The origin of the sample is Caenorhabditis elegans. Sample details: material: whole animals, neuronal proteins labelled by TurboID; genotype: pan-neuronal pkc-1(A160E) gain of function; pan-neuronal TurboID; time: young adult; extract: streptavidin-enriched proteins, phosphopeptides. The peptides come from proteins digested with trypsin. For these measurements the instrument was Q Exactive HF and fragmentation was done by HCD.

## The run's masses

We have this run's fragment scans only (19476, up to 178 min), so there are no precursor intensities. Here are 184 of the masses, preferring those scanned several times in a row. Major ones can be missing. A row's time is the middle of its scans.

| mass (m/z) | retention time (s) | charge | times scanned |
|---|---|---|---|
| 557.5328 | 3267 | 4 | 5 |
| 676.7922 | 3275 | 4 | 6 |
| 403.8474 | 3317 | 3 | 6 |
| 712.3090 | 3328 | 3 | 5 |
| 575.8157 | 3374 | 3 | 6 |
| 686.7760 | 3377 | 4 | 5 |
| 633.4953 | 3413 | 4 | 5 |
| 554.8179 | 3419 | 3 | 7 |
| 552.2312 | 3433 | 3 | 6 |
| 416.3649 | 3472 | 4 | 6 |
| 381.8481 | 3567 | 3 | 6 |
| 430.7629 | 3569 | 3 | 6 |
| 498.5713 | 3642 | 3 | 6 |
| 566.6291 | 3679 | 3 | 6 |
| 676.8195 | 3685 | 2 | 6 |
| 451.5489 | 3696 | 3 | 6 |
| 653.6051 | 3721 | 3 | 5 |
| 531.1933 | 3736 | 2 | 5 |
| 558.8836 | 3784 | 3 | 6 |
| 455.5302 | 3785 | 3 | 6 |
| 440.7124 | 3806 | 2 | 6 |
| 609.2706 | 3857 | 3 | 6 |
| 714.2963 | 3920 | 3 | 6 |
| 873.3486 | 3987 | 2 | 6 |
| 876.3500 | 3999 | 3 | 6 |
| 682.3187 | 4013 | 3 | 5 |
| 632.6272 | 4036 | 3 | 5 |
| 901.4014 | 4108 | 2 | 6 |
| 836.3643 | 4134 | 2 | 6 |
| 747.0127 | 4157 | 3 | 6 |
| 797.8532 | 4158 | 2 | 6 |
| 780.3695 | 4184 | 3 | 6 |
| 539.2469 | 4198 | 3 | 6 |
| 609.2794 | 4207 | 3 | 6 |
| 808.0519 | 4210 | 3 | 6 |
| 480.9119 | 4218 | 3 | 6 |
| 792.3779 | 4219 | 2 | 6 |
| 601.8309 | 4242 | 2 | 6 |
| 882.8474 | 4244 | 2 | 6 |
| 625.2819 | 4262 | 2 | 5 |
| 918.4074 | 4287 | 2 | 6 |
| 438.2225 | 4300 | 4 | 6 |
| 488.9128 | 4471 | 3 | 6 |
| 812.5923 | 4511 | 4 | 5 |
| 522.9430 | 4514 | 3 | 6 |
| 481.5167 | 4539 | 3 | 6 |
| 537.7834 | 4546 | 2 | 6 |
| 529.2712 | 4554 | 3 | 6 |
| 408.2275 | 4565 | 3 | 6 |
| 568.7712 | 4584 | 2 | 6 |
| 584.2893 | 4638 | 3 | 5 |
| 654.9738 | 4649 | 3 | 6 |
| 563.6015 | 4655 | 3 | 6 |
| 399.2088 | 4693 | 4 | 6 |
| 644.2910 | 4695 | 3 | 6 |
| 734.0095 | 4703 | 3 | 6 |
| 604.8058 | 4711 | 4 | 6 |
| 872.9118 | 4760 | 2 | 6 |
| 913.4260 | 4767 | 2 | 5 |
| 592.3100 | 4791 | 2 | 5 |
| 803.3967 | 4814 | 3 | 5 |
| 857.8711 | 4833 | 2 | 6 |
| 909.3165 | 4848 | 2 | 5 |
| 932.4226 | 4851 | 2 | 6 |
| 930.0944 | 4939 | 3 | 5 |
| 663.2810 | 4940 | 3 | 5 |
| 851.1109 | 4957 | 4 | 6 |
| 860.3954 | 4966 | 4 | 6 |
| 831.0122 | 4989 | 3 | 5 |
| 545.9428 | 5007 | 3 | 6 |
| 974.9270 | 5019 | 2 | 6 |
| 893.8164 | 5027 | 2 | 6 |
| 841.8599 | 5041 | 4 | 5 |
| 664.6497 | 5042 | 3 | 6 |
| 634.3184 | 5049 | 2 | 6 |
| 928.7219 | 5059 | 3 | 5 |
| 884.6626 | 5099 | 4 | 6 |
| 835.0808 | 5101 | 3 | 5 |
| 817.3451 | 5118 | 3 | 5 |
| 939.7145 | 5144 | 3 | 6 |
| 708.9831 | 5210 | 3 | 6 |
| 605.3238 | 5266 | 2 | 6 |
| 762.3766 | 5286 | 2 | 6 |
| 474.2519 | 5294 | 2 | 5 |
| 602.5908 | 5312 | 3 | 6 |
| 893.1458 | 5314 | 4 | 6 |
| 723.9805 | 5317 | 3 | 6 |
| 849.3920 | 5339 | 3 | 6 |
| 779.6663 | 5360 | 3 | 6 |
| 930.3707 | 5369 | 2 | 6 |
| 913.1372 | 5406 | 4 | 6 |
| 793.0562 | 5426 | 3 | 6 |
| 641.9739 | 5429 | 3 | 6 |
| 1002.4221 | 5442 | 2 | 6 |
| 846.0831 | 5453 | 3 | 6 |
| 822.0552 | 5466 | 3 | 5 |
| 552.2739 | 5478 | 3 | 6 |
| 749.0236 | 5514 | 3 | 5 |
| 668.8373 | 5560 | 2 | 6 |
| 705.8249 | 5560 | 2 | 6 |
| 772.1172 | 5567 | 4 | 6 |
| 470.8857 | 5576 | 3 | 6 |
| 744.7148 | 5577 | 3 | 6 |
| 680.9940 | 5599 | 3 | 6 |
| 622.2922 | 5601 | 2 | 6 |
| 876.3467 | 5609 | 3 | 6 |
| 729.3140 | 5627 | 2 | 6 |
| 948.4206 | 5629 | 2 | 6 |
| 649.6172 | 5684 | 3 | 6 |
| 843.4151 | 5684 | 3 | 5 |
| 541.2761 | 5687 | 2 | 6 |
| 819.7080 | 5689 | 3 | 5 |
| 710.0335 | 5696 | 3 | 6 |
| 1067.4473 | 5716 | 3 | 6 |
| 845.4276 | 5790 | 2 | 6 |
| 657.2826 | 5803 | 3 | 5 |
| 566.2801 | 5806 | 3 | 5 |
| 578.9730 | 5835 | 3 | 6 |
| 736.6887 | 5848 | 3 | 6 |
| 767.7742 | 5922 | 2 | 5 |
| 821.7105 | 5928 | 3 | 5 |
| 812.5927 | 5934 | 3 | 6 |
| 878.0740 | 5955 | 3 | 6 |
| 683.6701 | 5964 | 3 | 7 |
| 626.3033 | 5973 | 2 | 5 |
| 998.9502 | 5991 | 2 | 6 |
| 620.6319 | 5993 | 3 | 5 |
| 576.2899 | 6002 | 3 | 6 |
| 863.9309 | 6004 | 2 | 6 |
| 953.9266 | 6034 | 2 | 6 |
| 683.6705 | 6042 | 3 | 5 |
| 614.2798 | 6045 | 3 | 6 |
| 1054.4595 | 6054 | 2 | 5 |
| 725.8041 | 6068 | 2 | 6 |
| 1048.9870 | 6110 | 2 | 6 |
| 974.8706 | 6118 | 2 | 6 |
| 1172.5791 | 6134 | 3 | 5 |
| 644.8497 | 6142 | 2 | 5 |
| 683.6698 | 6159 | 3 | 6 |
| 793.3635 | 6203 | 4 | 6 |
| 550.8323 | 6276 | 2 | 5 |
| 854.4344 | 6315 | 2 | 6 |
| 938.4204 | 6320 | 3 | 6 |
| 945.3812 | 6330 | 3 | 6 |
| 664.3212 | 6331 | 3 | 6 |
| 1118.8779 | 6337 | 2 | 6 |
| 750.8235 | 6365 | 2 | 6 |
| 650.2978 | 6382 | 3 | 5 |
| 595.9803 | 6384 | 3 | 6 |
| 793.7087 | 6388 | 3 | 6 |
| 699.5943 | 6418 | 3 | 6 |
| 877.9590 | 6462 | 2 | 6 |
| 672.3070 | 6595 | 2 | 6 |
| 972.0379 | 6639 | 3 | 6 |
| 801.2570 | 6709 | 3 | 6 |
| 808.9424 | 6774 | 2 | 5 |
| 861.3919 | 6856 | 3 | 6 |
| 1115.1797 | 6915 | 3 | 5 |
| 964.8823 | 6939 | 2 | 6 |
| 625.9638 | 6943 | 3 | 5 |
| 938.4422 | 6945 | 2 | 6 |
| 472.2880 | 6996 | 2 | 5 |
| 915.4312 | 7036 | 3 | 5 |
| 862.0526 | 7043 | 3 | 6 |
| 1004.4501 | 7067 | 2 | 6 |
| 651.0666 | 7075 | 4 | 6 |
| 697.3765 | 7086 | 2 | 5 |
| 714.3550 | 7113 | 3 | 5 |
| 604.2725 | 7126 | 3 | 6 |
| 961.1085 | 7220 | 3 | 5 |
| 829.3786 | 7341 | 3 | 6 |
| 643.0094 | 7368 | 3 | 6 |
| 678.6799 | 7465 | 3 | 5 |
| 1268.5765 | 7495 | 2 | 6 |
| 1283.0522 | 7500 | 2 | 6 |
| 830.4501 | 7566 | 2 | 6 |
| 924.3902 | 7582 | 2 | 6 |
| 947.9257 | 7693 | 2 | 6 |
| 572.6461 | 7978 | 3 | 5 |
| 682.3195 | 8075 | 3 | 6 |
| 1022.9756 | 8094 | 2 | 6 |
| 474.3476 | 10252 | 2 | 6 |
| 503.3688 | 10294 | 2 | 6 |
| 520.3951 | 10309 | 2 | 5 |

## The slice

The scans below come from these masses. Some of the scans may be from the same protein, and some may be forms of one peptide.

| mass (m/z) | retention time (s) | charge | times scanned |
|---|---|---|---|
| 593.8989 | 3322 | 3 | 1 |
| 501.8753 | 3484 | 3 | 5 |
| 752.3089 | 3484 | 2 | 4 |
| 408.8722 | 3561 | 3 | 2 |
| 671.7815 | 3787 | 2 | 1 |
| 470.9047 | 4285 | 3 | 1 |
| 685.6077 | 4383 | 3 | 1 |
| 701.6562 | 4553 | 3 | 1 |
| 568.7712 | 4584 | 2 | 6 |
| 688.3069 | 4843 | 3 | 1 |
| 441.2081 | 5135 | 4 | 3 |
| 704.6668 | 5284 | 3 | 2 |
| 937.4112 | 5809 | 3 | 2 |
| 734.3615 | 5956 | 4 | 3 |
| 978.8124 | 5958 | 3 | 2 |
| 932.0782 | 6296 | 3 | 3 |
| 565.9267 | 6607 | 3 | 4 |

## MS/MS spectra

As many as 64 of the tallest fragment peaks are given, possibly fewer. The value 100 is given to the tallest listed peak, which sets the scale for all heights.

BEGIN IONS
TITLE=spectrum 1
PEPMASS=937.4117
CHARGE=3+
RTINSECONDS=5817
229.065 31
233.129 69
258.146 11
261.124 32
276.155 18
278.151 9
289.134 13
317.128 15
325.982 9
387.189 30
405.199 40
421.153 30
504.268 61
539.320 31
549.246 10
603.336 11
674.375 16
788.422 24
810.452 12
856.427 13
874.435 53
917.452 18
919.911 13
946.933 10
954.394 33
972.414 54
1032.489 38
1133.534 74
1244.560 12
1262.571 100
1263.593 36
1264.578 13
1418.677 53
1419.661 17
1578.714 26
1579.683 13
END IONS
Sequence: KIDS[Phospho]LSTM[Oxidation]PYC[Carbamidomethyl]GVETDENAVVEEK, probability 55%; or KIDSLS[Phospho]TM[Oxidation]PYC[Carbamidomethyl]GVETDENAVVEEK, probability 40%
From: Probable methylenetetrahydrofolate reductase (NADPH) (mthf-1, Q17693)
Annotation (first sequence): 233.129 PY-CO internal, 258.146 y2-H2O, 261.124 PY internal, 276.155 y2, 317.128 C[Carbamidomethyl]GV internal, 387.189 y3-H2O, 405.199 y3, 421.153 PYC[Carbamidomethyl] internal, 504.268 y4, 539.320 b5-H3PO4, 603.336 y5, 674.375 y6, 788.422 y7, 874.435 b8-H3PO4, 917.452 y8, 919.911 y16(2+), 954.394 b8-H2O, 972.414 b8, 1032.489 y9, 1133.534 y10, 1244.560 y11-H2O, 1262.571 y11, 1418.677 y13, 1578.714 y14

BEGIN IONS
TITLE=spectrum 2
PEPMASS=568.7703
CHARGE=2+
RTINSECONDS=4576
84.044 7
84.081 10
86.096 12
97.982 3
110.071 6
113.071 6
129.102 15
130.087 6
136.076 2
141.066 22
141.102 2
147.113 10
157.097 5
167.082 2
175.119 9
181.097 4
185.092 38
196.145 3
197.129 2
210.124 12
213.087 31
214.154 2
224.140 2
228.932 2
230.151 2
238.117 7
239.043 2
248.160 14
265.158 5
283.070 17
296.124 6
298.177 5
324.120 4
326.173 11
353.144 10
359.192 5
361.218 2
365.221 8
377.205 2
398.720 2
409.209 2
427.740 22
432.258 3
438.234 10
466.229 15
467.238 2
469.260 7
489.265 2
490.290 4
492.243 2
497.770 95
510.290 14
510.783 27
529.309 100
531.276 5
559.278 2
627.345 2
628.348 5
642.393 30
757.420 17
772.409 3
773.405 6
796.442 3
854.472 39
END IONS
Sequence: TT[Phospho]PDIPASVR, probability 85%; or T[Phospho]TPDIPASVR, probability 10%
From: Ubiquitin carboxyl-terminal hydrolase (usp-5, A0A8D9I6U5)
Annotation (first sequence): 86.096 L/I immonium, 175.119 y1, 185.092 b2-H3PO4, 213.087 PD internal, 265.158 y5(2+), 283.070 b2, 326.173 PDI internal, 361.218 y3, 427.740 y8(2+), 432.258 y4, 469.260 y9-H3PO4(2+), 529.309 y5, 642.393 y6, 757.420 y7, 854.472 y8

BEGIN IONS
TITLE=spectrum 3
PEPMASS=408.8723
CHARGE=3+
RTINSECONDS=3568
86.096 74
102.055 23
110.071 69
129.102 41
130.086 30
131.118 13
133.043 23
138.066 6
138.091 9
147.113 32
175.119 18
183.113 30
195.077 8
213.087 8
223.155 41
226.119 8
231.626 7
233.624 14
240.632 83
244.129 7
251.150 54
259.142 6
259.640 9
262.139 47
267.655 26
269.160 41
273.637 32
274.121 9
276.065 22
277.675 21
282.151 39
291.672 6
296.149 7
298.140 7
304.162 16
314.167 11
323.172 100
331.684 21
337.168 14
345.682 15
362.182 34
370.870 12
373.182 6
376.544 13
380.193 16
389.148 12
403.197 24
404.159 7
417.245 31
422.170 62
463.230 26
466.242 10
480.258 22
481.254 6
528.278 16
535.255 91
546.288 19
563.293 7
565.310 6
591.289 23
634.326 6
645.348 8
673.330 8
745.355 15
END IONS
Sequence: none found

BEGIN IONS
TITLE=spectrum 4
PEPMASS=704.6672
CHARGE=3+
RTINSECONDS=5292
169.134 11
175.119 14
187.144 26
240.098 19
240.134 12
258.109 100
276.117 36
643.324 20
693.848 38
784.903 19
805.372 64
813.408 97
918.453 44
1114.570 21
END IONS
Sequence: SSTIGS[Phospho]ITNGPVIDEKEER, probability 95%
From: Multidrug resistance protein pgp-1 (pgp-1, P34712)
Annotation: 175.119 y1, 258.109 b3-H2O, 276.117 b3, 643.324 y11(2+), 693.848 y12(2+), 784.903 y14-H3PO4(2+), 805.372 y6, 813.408 y15-H3PO4(2+), 918.453 y7, 1114.570 y9

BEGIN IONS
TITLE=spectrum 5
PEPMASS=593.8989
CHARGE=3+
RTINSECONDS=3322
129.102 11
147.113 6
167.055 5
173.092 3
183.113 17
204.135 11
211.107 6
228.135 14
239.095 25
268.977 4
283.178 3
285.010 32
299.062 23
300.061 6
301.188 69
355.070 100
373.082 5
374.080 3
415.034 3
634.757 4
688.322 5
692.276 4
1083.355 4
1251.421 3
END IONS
Sequence: LNADS[Phospho]DDGSHGSQDPGK, probability 50%; or LNADSDDGS[Phospho]HGSQDPGK, probability 35%; or another sequence or form, probability 15%
From: RNA-binding protein Musashi homolog 1 (msi-1, G5EFS2)
Annotation (first sequence): 129.102 y1-H2O, 147.113 y1, 204.135 y2, 211.107 b2-NH3, 228.135 b2, 283.178 y3-H2O, 301.188 y3, 634.757 y13-H3PO4(2+), 688.322 y7, 692.276 y14-H3PO4(2+)

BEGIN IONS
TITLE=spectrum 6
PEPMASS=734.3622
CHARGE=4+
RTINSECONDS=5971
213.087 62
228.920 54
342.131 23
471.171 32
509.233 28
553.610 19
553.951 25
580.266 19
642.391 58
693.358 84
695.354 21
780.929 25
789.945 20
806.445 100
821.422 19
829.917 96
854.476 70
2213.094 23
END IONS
Sequence: LEHEIALPDEEPTAPRTT[Phospho]PDIPASVR, probability 70%; or LEHEIALPDEEPTAPRT[Phospho]TPDIPASVR, probability 15%; or another sequence or form, probability 15%
From: Ubiquitin carboxyl-terminal hydrolase (usp-5, A0A8D9I6U5)
Annotation (first sequence): 213.087 PD internal, 342.131 PDE internal, 471.171 PDEE internal, 509.233 b4, 553.610 y15(3+), 642.391 y6, 693.358 b6, 695.354 y12(2+), 780.929 y15-H3PO4(2+), 806.445 b7, 829.917 y15(2+), 854.476 y8

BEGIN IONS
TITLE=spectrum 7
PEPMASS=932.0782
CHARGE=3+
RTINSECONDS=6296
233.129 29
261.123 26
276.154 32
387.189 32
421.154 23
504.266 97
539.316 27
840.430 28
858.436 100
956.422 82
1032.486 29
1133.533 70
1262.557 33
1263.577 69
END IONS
Sequence: KIDS[Phospho]LSTMPYC[Carbamidomethyl]GVETDENAVVEEK, probability 55%; or KIDSLS[Phospho]TMPYC[Carbamidomethyl]GVETDENAVVEEK, probability 25%; or KIDSLST[Phospho]MPYC[Carbamidomethyl]GVETDENAVVEEK, probability 5%
From: Probable methylenetetrahydrofolate reductase (NADPH) (mthf-1, Q17693)
Annotation (first sequence): 233.129 PY-CO internal, 261.123 PY internal, 276.154 y2, 387.189 y3-H2O, 421.154 PYC[Carbamidomethyl] internal, 504.266 y4, 539.316 b5-H3PO4, 858.436 b8-H3PO4, 956.422 b8, 1032.486 y9, 1133.533 y10, 1262.557 y11

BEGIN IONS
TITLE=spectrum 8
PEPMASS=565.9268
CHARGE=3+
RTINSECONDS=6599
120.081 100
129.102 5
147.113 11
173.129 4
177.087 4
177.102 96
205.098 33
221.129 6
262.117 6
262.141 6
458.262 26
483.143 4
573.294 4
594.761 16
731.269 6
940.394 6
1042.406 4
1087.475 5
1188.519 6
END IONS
Sequence: GFGFITFVDPS[Phospho]SVDK, probability 50%; or GFGFITFVDPSS[Phospho]VDK, probability 25%; or GFGFIT[Phospho]FVDPSSVDK, probability 15%
From: RNA-binding protein Musashi homolog 1 (msi-1, G5EFS2)
Annotation (first sequence): 120.081 F immonium, 129.102 y1-H2O, 147.113 y1, 177.102 a2, 205.098 b2, 262.117 b3, 262.141 y2

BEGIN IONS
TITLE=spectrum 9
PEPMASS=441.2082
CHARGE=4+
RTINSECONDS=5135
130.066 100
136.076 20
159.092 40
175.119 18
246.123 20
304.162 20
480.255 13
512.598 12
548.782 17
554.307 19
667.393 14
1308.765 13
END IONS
Sequence: SWS[Phospho]PKHYELLHER, probability 75%; or S[Phospho]WSPKHYELLHER, probability 20%
From: Probable methylenetetrahydrofolate reductase (NADPH) (mthf-1, Q17693)
Annotation (first sequence): 136.076 Y immonium, 159.092 W immonium, 175.119 y1, 246.123 a2, 304.162 y2, 480.255 y7(2+), 548.782 y8(2+), 554.307 y4, 667.393 y5

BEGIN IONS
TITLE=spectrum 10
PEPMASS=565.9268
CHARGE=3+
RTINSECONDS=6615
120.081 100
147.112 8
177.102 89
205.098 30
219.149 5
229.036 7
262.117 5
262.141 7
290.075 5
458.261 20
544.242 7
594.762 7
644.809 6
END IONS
Sequence: GFGFITFVDPS[Phospho]SVDK, probability 40%; or GFGFITFVDPSS[Phospho]VDK, probability 35%; or GFGFIT[Phospho]FVDPSSVDK, probability 15%
From: RNA-binding protein Musashi homolog 1 (msi-1, G5EFS2)
Annotation (first sequence): 120.081 F immonium, 147.112 y1, 177.102 a2, 205.098 b2, 262.117 b3, 262.141 y2

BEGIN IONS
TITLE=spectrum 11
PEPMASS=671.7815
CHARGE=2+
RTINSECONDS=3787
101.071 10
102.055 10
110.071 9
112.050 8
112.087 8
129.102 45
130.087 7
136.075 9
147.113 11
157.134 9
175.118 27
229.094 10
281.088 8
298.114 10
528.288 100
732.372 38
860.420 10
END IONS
Sequence: NNS[Phospho]SQGFPQQR, probability 80%; or NNSS[Phospho]QGFPQQR, probability 20%
From: Zasp-like motif domain-containing protein (pqn-22, H2KZA3)
Annotation (first sequence): 101.071 Q immonium, 112.087 R-NH3 immonium, 175.118 y1, 229.094 b2, 298.114 b3-H3PO4, 528.288 y4, 732.372 y6, 860.420 y7

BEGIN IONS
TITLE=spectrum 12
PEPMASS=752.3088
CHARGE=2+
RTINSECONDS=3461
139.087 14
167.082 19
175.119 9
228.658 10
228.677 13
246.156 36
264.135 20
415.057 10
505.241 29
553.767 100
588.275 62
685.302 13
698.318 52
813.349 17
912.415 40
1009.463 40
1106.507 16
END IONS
Sequence: ETS[Phospho]PPVDGHEEAR, probability 98%
From: RNA-binding protein Musashi homolog 1 (msi-1, G5EFS2)
Annotation: 175.119 y1, 246.156 y2, 505.241 y9(2+), 553.767 y10(2+), 588.275 y11-H3PO4(2+), 698.318 y6, 813.349 y7, 912.415 y8, 1009.463 y9, 1106.507 y10

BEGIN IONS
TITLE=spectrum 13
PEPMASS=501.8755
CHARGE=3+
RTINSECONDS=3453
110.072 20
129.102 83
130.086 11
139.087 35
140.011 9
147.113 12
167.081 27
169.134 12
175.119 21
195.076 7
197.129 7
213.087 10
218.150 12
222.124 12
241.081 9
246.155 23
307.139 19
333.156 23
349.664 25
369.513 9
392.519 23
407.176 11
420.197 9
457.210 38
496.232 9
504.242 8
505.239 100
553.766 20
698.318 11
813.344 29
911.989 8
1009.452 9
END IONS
Same neutral mass as scan 12, in a different charge state and at about the same time. Recurring here: that scan's y1, y2, y6, y7, y9, y9(2+) and y10(2+).
Sequence: ETS[Phospho]PPVDGHEEAR, probability 75%; or ET[Phospho]SPPVDGHEEAR, probability 25%
From: RNA-binding protein Musashi homolog 1 (msi-1, G5EFS2)
Annotation (first sequence): 110.072 H immonium, 169.134 PV-CO internal, 175.119 y1, 197.129 PV internal, 213.087 b2-H2O, 246.155 y2, 349.664 y6(2+), 369.513 y10(3+), 407.176 y7(2+), 496.232 y9-H2O(2+), 504.242 y4, 505.239 y9(2+), 553.766 y10(2+), 698.318 y6, 813.344 y7, 1009.452 y9

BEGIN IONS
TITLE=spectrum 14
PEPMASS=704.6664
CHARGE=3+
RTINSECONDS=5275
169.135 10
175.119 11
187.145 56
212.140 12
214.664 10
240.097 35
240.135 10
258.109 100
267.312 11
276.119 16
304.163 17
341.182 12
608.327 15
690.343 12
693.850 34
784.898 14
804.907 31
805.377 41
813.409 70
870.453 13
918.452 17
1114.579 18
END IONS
Same precursor as scan 4 and at about the same time. Recurring here: scan 4's b3, y1, y6, y7, y9 and y12(2+).
Sequence: SSTIGS[Phospho]ITNGPVIDEKEER, probability 95%
From: Multidrug resistance protein pgp-1 (pgp-1, P34712)
Annotation: 175.119 y1, 258.109 b3-H2O, 276.119 b3, 304.163 y2, 690.343 y5, 693.850 y12(2+), 784.898 y14-H3PO4(2+), 805.377 y6, 813.409 y15-H3PO4(2+), 918.452 y7, 1114.579 y9

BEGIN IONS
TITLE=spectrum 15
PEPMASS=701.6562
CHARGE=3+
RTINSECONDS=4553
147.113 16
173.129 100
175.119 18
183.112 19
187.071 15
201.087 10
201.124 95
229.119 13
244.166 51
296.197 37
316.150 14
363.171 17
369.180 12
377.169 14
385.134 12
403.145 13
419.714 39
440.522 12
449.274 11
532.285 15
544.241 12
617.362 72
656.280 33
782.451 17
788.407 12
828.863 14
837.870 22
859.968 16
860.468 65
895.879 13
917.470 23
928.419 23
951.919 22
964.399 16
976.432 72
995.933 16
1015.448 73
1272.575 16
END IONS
Sequence: ISIDAESDSGISGSS[Phospho]PASSKK, probability 80%; or ISIDAESDSGISGS[Phospho]SPASSKK, probability 10%
From: Protein kinase domain-containing protein (dlgr-1, A0A1T5HV05)
Annotation (first sequence): 147.113 y1, 173.129 a2, 183.112 b2-H2O, 187.071 DA internal, 201.087 AE internal, 201.124 b2, 229.119 ID internal, 296.197 b3-H2O, 316.150 SID internal, 403.145 DAES internal, 449.274 y4, 617.362 y6, 828.863 y17-H2O(2+), 837.870 y17(2+), 917.470 y10-H3PO4, 928.419 y9, 951.919 y19(2+), 1015.448 y10, 1272.575 y13

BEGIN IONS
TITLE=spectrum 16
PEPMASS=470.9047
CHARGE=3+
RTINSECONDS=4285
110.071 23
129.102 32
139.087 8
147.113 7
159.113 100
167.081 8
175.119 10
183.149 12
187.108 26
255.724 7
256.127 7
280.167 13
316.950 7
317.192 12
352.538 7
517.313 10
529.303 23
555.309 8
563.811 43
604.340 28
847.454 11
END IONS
Sequence: SVS[Phospho]PIDKSSLAAR, probability 99%
From: SAM domain-containing protein (CELE_F53F8.5, O62258)
Annotation: 159.113 a2, 175.119 y1, 187.108 b2, 256.127 b3-H3PO4, 317.192 y3, 517.313 y5, 529.303 y10(2+), 563.811 y11-H3PO4(2+), 604.340 y6, 847.454 y8

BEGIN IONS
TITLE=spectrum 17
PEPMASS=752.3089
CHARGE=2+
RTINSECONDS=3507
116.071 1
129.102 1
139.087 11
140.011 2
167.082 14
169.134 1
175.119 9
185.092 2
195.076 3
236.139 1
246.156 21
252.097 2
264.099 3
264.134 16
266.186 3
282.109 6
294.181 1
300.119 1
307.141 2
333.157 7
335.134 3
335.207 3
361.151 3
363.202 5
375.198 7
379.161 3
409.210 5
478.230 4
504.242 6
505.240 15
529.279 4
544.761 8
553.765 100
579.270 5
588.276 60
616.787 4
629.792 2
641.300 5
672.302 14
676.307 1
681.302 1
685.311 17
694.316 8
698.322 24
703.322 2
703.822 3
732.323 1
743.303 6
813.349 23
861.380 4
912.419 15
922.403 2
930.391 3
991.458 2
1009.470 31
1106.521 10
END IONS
The same precursor as scan 12. The peaks in common include that scan's y2, y6, y7, y8, y9, y9(2+), y10 and y10(2+).
Sequence: ETS[Phospho]PPVDGHEEAR, probability 98%
From: RNA-binding protein Musashi homolog 1 (msi-1, G5EFS2)
Annotation: 175.119 y1, 246.156 y2, 294.181 PPV internal, 300.119 b3-H3PO4, 375.198 y3, 409.210 PPVD internal, 504.242 y4, 505.240 y9(2+), 544.761 y10-H2O(2+), 553.765 y10(2+), 588.276 y11-H3PO4(2+), 641.300 y5, 698.322 y6, 703.322 p-H3PO4(2+), 703.822 p-H3PO4(2+)+i, 743.303 p-H2O(2+), 813.349 y7, 912.419 y8, 991.458 y9-H2O, 1009.470 y9, 1106.521 y10

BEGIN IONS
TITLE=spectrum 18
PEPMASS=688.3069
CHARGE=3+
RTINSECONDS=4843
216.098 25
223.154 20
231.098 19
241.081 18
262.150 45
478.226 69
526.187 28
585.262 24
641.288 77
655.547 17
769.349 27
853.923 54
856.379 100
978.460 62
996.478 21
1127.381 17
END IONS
Sequence: EETS[Phospho]RPVSQLSQYSESR, probability 45%; or EETSRPVS[Phospho]QLSQYSESR, probability 30%; or EET[Phospho]SRPVSQLSQYSESR, probability 20%
From: Zasp-like motif domain-containing protein (pqn-22, H2KZA3)
Annotation (first sequence): 216.098 SQ internal, 231.098 a2, 241.081 b2-H2O, 262.150 y2, 478.226 y4, 585.262 b5-H3PO4, 641.288 y5, 769.349 y6, 853.923 y15-H3PO4(2+), 856.379 y7, 996.478 b9-H3PO4

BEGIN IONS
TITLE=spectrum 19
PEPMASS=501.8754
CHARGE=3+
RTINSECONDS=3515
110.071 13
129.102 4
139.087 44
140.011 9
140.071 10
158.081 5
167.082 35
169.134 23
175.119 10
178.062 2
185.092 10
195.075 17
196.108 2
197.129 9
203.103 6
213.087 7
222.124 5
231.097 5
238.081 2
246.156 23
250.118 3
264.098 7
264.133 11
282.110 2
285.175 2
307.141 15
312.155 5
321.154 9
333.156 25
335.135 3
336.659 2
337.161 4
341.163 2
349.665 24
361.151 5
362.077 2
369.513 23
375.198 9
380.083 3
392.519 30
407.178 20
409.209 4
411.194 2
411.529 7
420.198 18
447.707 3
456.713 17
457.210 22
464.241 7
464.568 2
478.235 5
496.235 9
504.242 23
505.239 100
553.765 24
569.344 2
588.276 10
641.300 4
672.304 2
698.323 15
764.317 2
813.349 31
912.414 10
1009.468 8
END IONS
The same neutral mass as scan 17, at another charge and at about the same time. Shared peaks include scan 17's y4, y5, y6, y7, y8, y9, y9(2+) and y10(2+).
Sequence: ETS[Phospho]PPVDGHEEAR, probability 99%
From: RNA-binding protein Musashi homolog 1 (msi-1, G5EFS2)
Annotation: 110.071 H immonium, 169.134 PV-CO internal, 175.119 y1, 197.129 PV internal, 203.103 a2, 213.087 b2-H2O, 231.097 b2, 246.156 y2, 312.155 PVD internal, 321.154 y5(2+), 349.665 y6(2+), 369.513 y10(3+), 375.198 y3, 380.083 b3-H2O, 407.178 y7(2+), 409.209 PPVD internal, 447.707 y8-H2O(2+), 456.713 y8(2+), 496.235 y9-H2O(2+), 504.242 y4, 505.239 y9(2+), 553.765 y10(2+), 588.276 y11-H3PO4(2+), 641.300 y5, 698.323 y6, 813.349 y7, 912.414 y8, 1009.468 y9

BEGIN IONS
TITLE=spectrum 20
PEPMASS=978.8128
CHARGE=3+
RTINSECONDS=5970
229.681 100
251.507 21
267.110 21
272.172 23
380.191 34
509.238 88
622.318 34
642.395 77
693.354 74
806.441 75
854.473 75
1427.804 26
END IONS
Sequence: LEHEIALPDEEPTAPRTT[Phospho]PDIPASVR, probability 65%; or LEHEIALPDEEPT[Phospho]APRTTPDIPASVR, probability 15%; or LEHEIALPDEEPTAPRT[Phospho]TPDIPASVR, probability 10%
From: Ubiquitin carboxyl-terminal hydrolase (usp-5, A0A8D9I6U5)
Annotation (first sequence): 267.110 EH internal, 380.191 b3, 509.238 b4, 622.318 b5, 642.395 y6, 693.354 b6, 806.441 b7, 854.473 y8

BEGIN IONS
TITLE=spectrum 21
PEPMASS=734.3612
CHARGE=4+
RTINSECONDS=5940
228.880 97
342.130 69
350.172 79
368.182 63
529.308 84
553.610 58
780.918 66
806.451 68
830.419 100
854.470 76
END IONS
Sequence: LEHEIALPDEEPTAPRTT[Phospho]PDIPASVR, probability 40%; or LEHEIALPDEEPT[Phospho]APRTTPDIPASVR, probability 10%; or LEHEIALPDEEPTAPRT[Phospho]TPDIPASVR, probability 10%; or another sequence or form, probability 40%
From: Ubiquitin carboxyl-terminal hydrolase (usp-5, A0A8D9I6U5), if the peptide is right
Annotation (first sequence): 342.130 PDE internal, 529.308 y5, 553.610 y15(3+), 780.918 y15-H3PO4(2+), 806.451 b7, 854.470 y8

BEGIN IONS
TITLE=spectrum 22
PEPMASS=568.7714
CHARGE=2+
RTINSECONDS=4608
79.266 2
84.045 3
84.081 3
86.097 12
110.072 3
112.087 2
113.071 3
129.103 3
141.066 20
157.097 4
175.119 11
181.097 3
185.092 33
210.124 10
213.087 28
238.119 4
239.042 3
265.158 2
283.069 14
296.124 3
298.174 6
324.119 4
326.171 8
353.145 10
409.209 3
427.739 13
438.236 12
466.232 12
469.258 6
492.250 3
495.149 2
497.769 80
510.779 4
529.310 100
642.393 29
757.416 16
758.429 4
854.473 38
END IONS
Same precursor as scan 2. Recurring here: scan 2's b2, y1, y5, y5(2+), y6, y7, y8 and y8(2+).
Sequence: TT[Phospho]PDIPASVR, probability 95%; or T[Phospho]TPDIPASVR, probability 5%
From: Ubiquitin carboxyl-terminal hydrolase (usp-5, A0A8D9I6U5)
Annotation (first sequence): 86.097 L/I immonium, 112.087 R-NH3 immonium, 175.119 y1, 185.092 b2-H3PO4, 213.087 PD internal, 265.158 y5(2+), 283.069 b2, 326.171 PDI internal, 427.739 y8(2+), 469.258 y9-H3PO4(2+), 495.149 b4, 529.310 y5, 642.393 y6, 757.416 y7, 854.473 y8

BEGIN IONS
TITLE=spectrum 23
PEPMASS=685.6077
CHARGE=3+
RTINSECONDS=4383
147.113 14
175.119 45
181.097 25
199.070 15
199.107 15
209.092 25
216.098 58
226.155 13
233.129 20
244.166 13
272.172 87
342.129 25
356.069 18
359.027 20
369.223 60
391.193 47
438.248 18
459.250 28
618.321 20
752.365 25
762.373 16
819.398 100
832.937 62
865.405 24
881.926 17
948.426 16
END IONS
Sequence: SQNS[Phospho]M[Oxidation]TFSQEGGSNLSER, probability 35%; or SQNSM[Oxidation]TFS[Phospho]QEGGSNLSER, probability 30%; or SQNSM[Oxidation]T[Phospho]FSQEGGSNLSER, probability 25%
From: BTB domain-containing protein (CELE_F18A11.5, D2N112)
Annotation (first sequence): 175.119 y1, 199.070 b2-NH3, 216.098 b2, 391.193 y3, 618.321 y5, 762.373 y7, 819.398 y8

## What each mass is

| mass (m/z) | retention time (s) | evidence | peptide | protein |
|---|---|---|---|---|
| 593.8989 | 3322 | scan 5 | LNADS[Phospho]DDGSHGSQDPGK (site uncertain) | msi-1 |
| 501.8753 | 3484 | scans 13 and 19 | ETS[Phospho]PPVDGHEEAR | msi-1 |
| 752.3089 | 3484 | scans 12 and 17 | ETS[Phospho]PPVDGHEEAR | msi-1 |
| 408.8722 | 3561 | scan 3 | unknown | - |
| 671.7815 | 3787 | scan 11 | NNS[Phospho]SQGFPQQR (site uncertain) | pqn-22 |
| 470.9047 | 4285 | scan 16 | SVS[Phospho]PIDKSSLAAR | SAM domain-containing protein (O62258) |
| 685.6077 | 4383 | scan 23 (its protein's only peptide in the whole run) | SQNS[Phospho]M[Oxidation]TFSQEGGSNLSER (site uncertain) | BTB domain-containing protein (D2N112) (rests on one peptide) |
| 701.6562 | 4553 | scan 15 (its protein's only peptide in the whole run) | ISIDAESDSGISGSS[Phospho]PASSKK (site uncertain) | dlgr-1 (rests on one peptide) |
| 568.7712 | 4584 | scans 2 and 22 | TT[Phospho]PDIPASVR (site uncertain) | usp-5 |
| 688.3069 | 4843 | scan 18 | EETS[Phospho]RPVSQLSQYSESR (site uncertain) | pqn-22 |
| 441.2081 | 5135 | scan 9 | SWS[Phospho]PKHYELLHER (site uncertain) | mthf-1 |
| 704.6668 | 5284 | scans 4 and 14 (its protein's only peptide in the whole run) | SSTIGS[Phospho]ITNGPVIDEKEER | pgp-1 (rests on one peptide) |
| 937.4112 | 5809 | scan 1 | KIDS[Phospho]LSTM[Oxidation]PYC[Carbamidomethyl]GVETDENAVVEEK (site uncertain) | mthf-1 |
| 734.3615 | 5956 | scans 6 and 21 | LEHEIALPDEEPTAPRTT[Phospho]PDIPASVR (site uncertain) | usp-5 |
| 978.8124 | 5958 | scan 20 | LEHEIALPDEEPTAPRTT[Phospho]PDIPASVR (site uncertain) | usp-5 |
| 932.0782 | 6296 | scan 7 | KIDS[Phospho]LSTMPYC[Carbamidomethyl]GVETDENAVVEEK (site uncertain) | mthf-1 |
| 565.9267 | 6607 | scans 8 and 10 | GFGFITFVDPS[Phospho]SVDK (site uncertain) | msi-1 |

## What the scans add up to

- Scans 1, 7 and 9: 2 peptides of Probable methylenetetrahydrofolate reductase (NADPH) (mthf-1, Q17693). These scans cover residues 18-41 and 49-61 of its 663 residues.
- Scans 2, 6, 20 and 22: 2 peptides of Ubiquitin carboxyl-terminal hydrolase (usp-5, A0A8D9I6U5). These scans cover residues 574-599 of its 791 residues. Scan 21 may belong here too.
- Scans 5, 8, 10, 12, 13, 17 and 19: 3 peptides of RNA-binding protein Musashi homolog 1 (msi-1, G5EFS2). These scans cover residues 17-46 and 87-101 of its 320 residues.
- Scans 11 and 18: 2 peptides of Zasp-like motif domain-containing protein (pqn-22, H2KZA3). These scans cover residues 985-995 and 1018-1034 of its 1165 residues.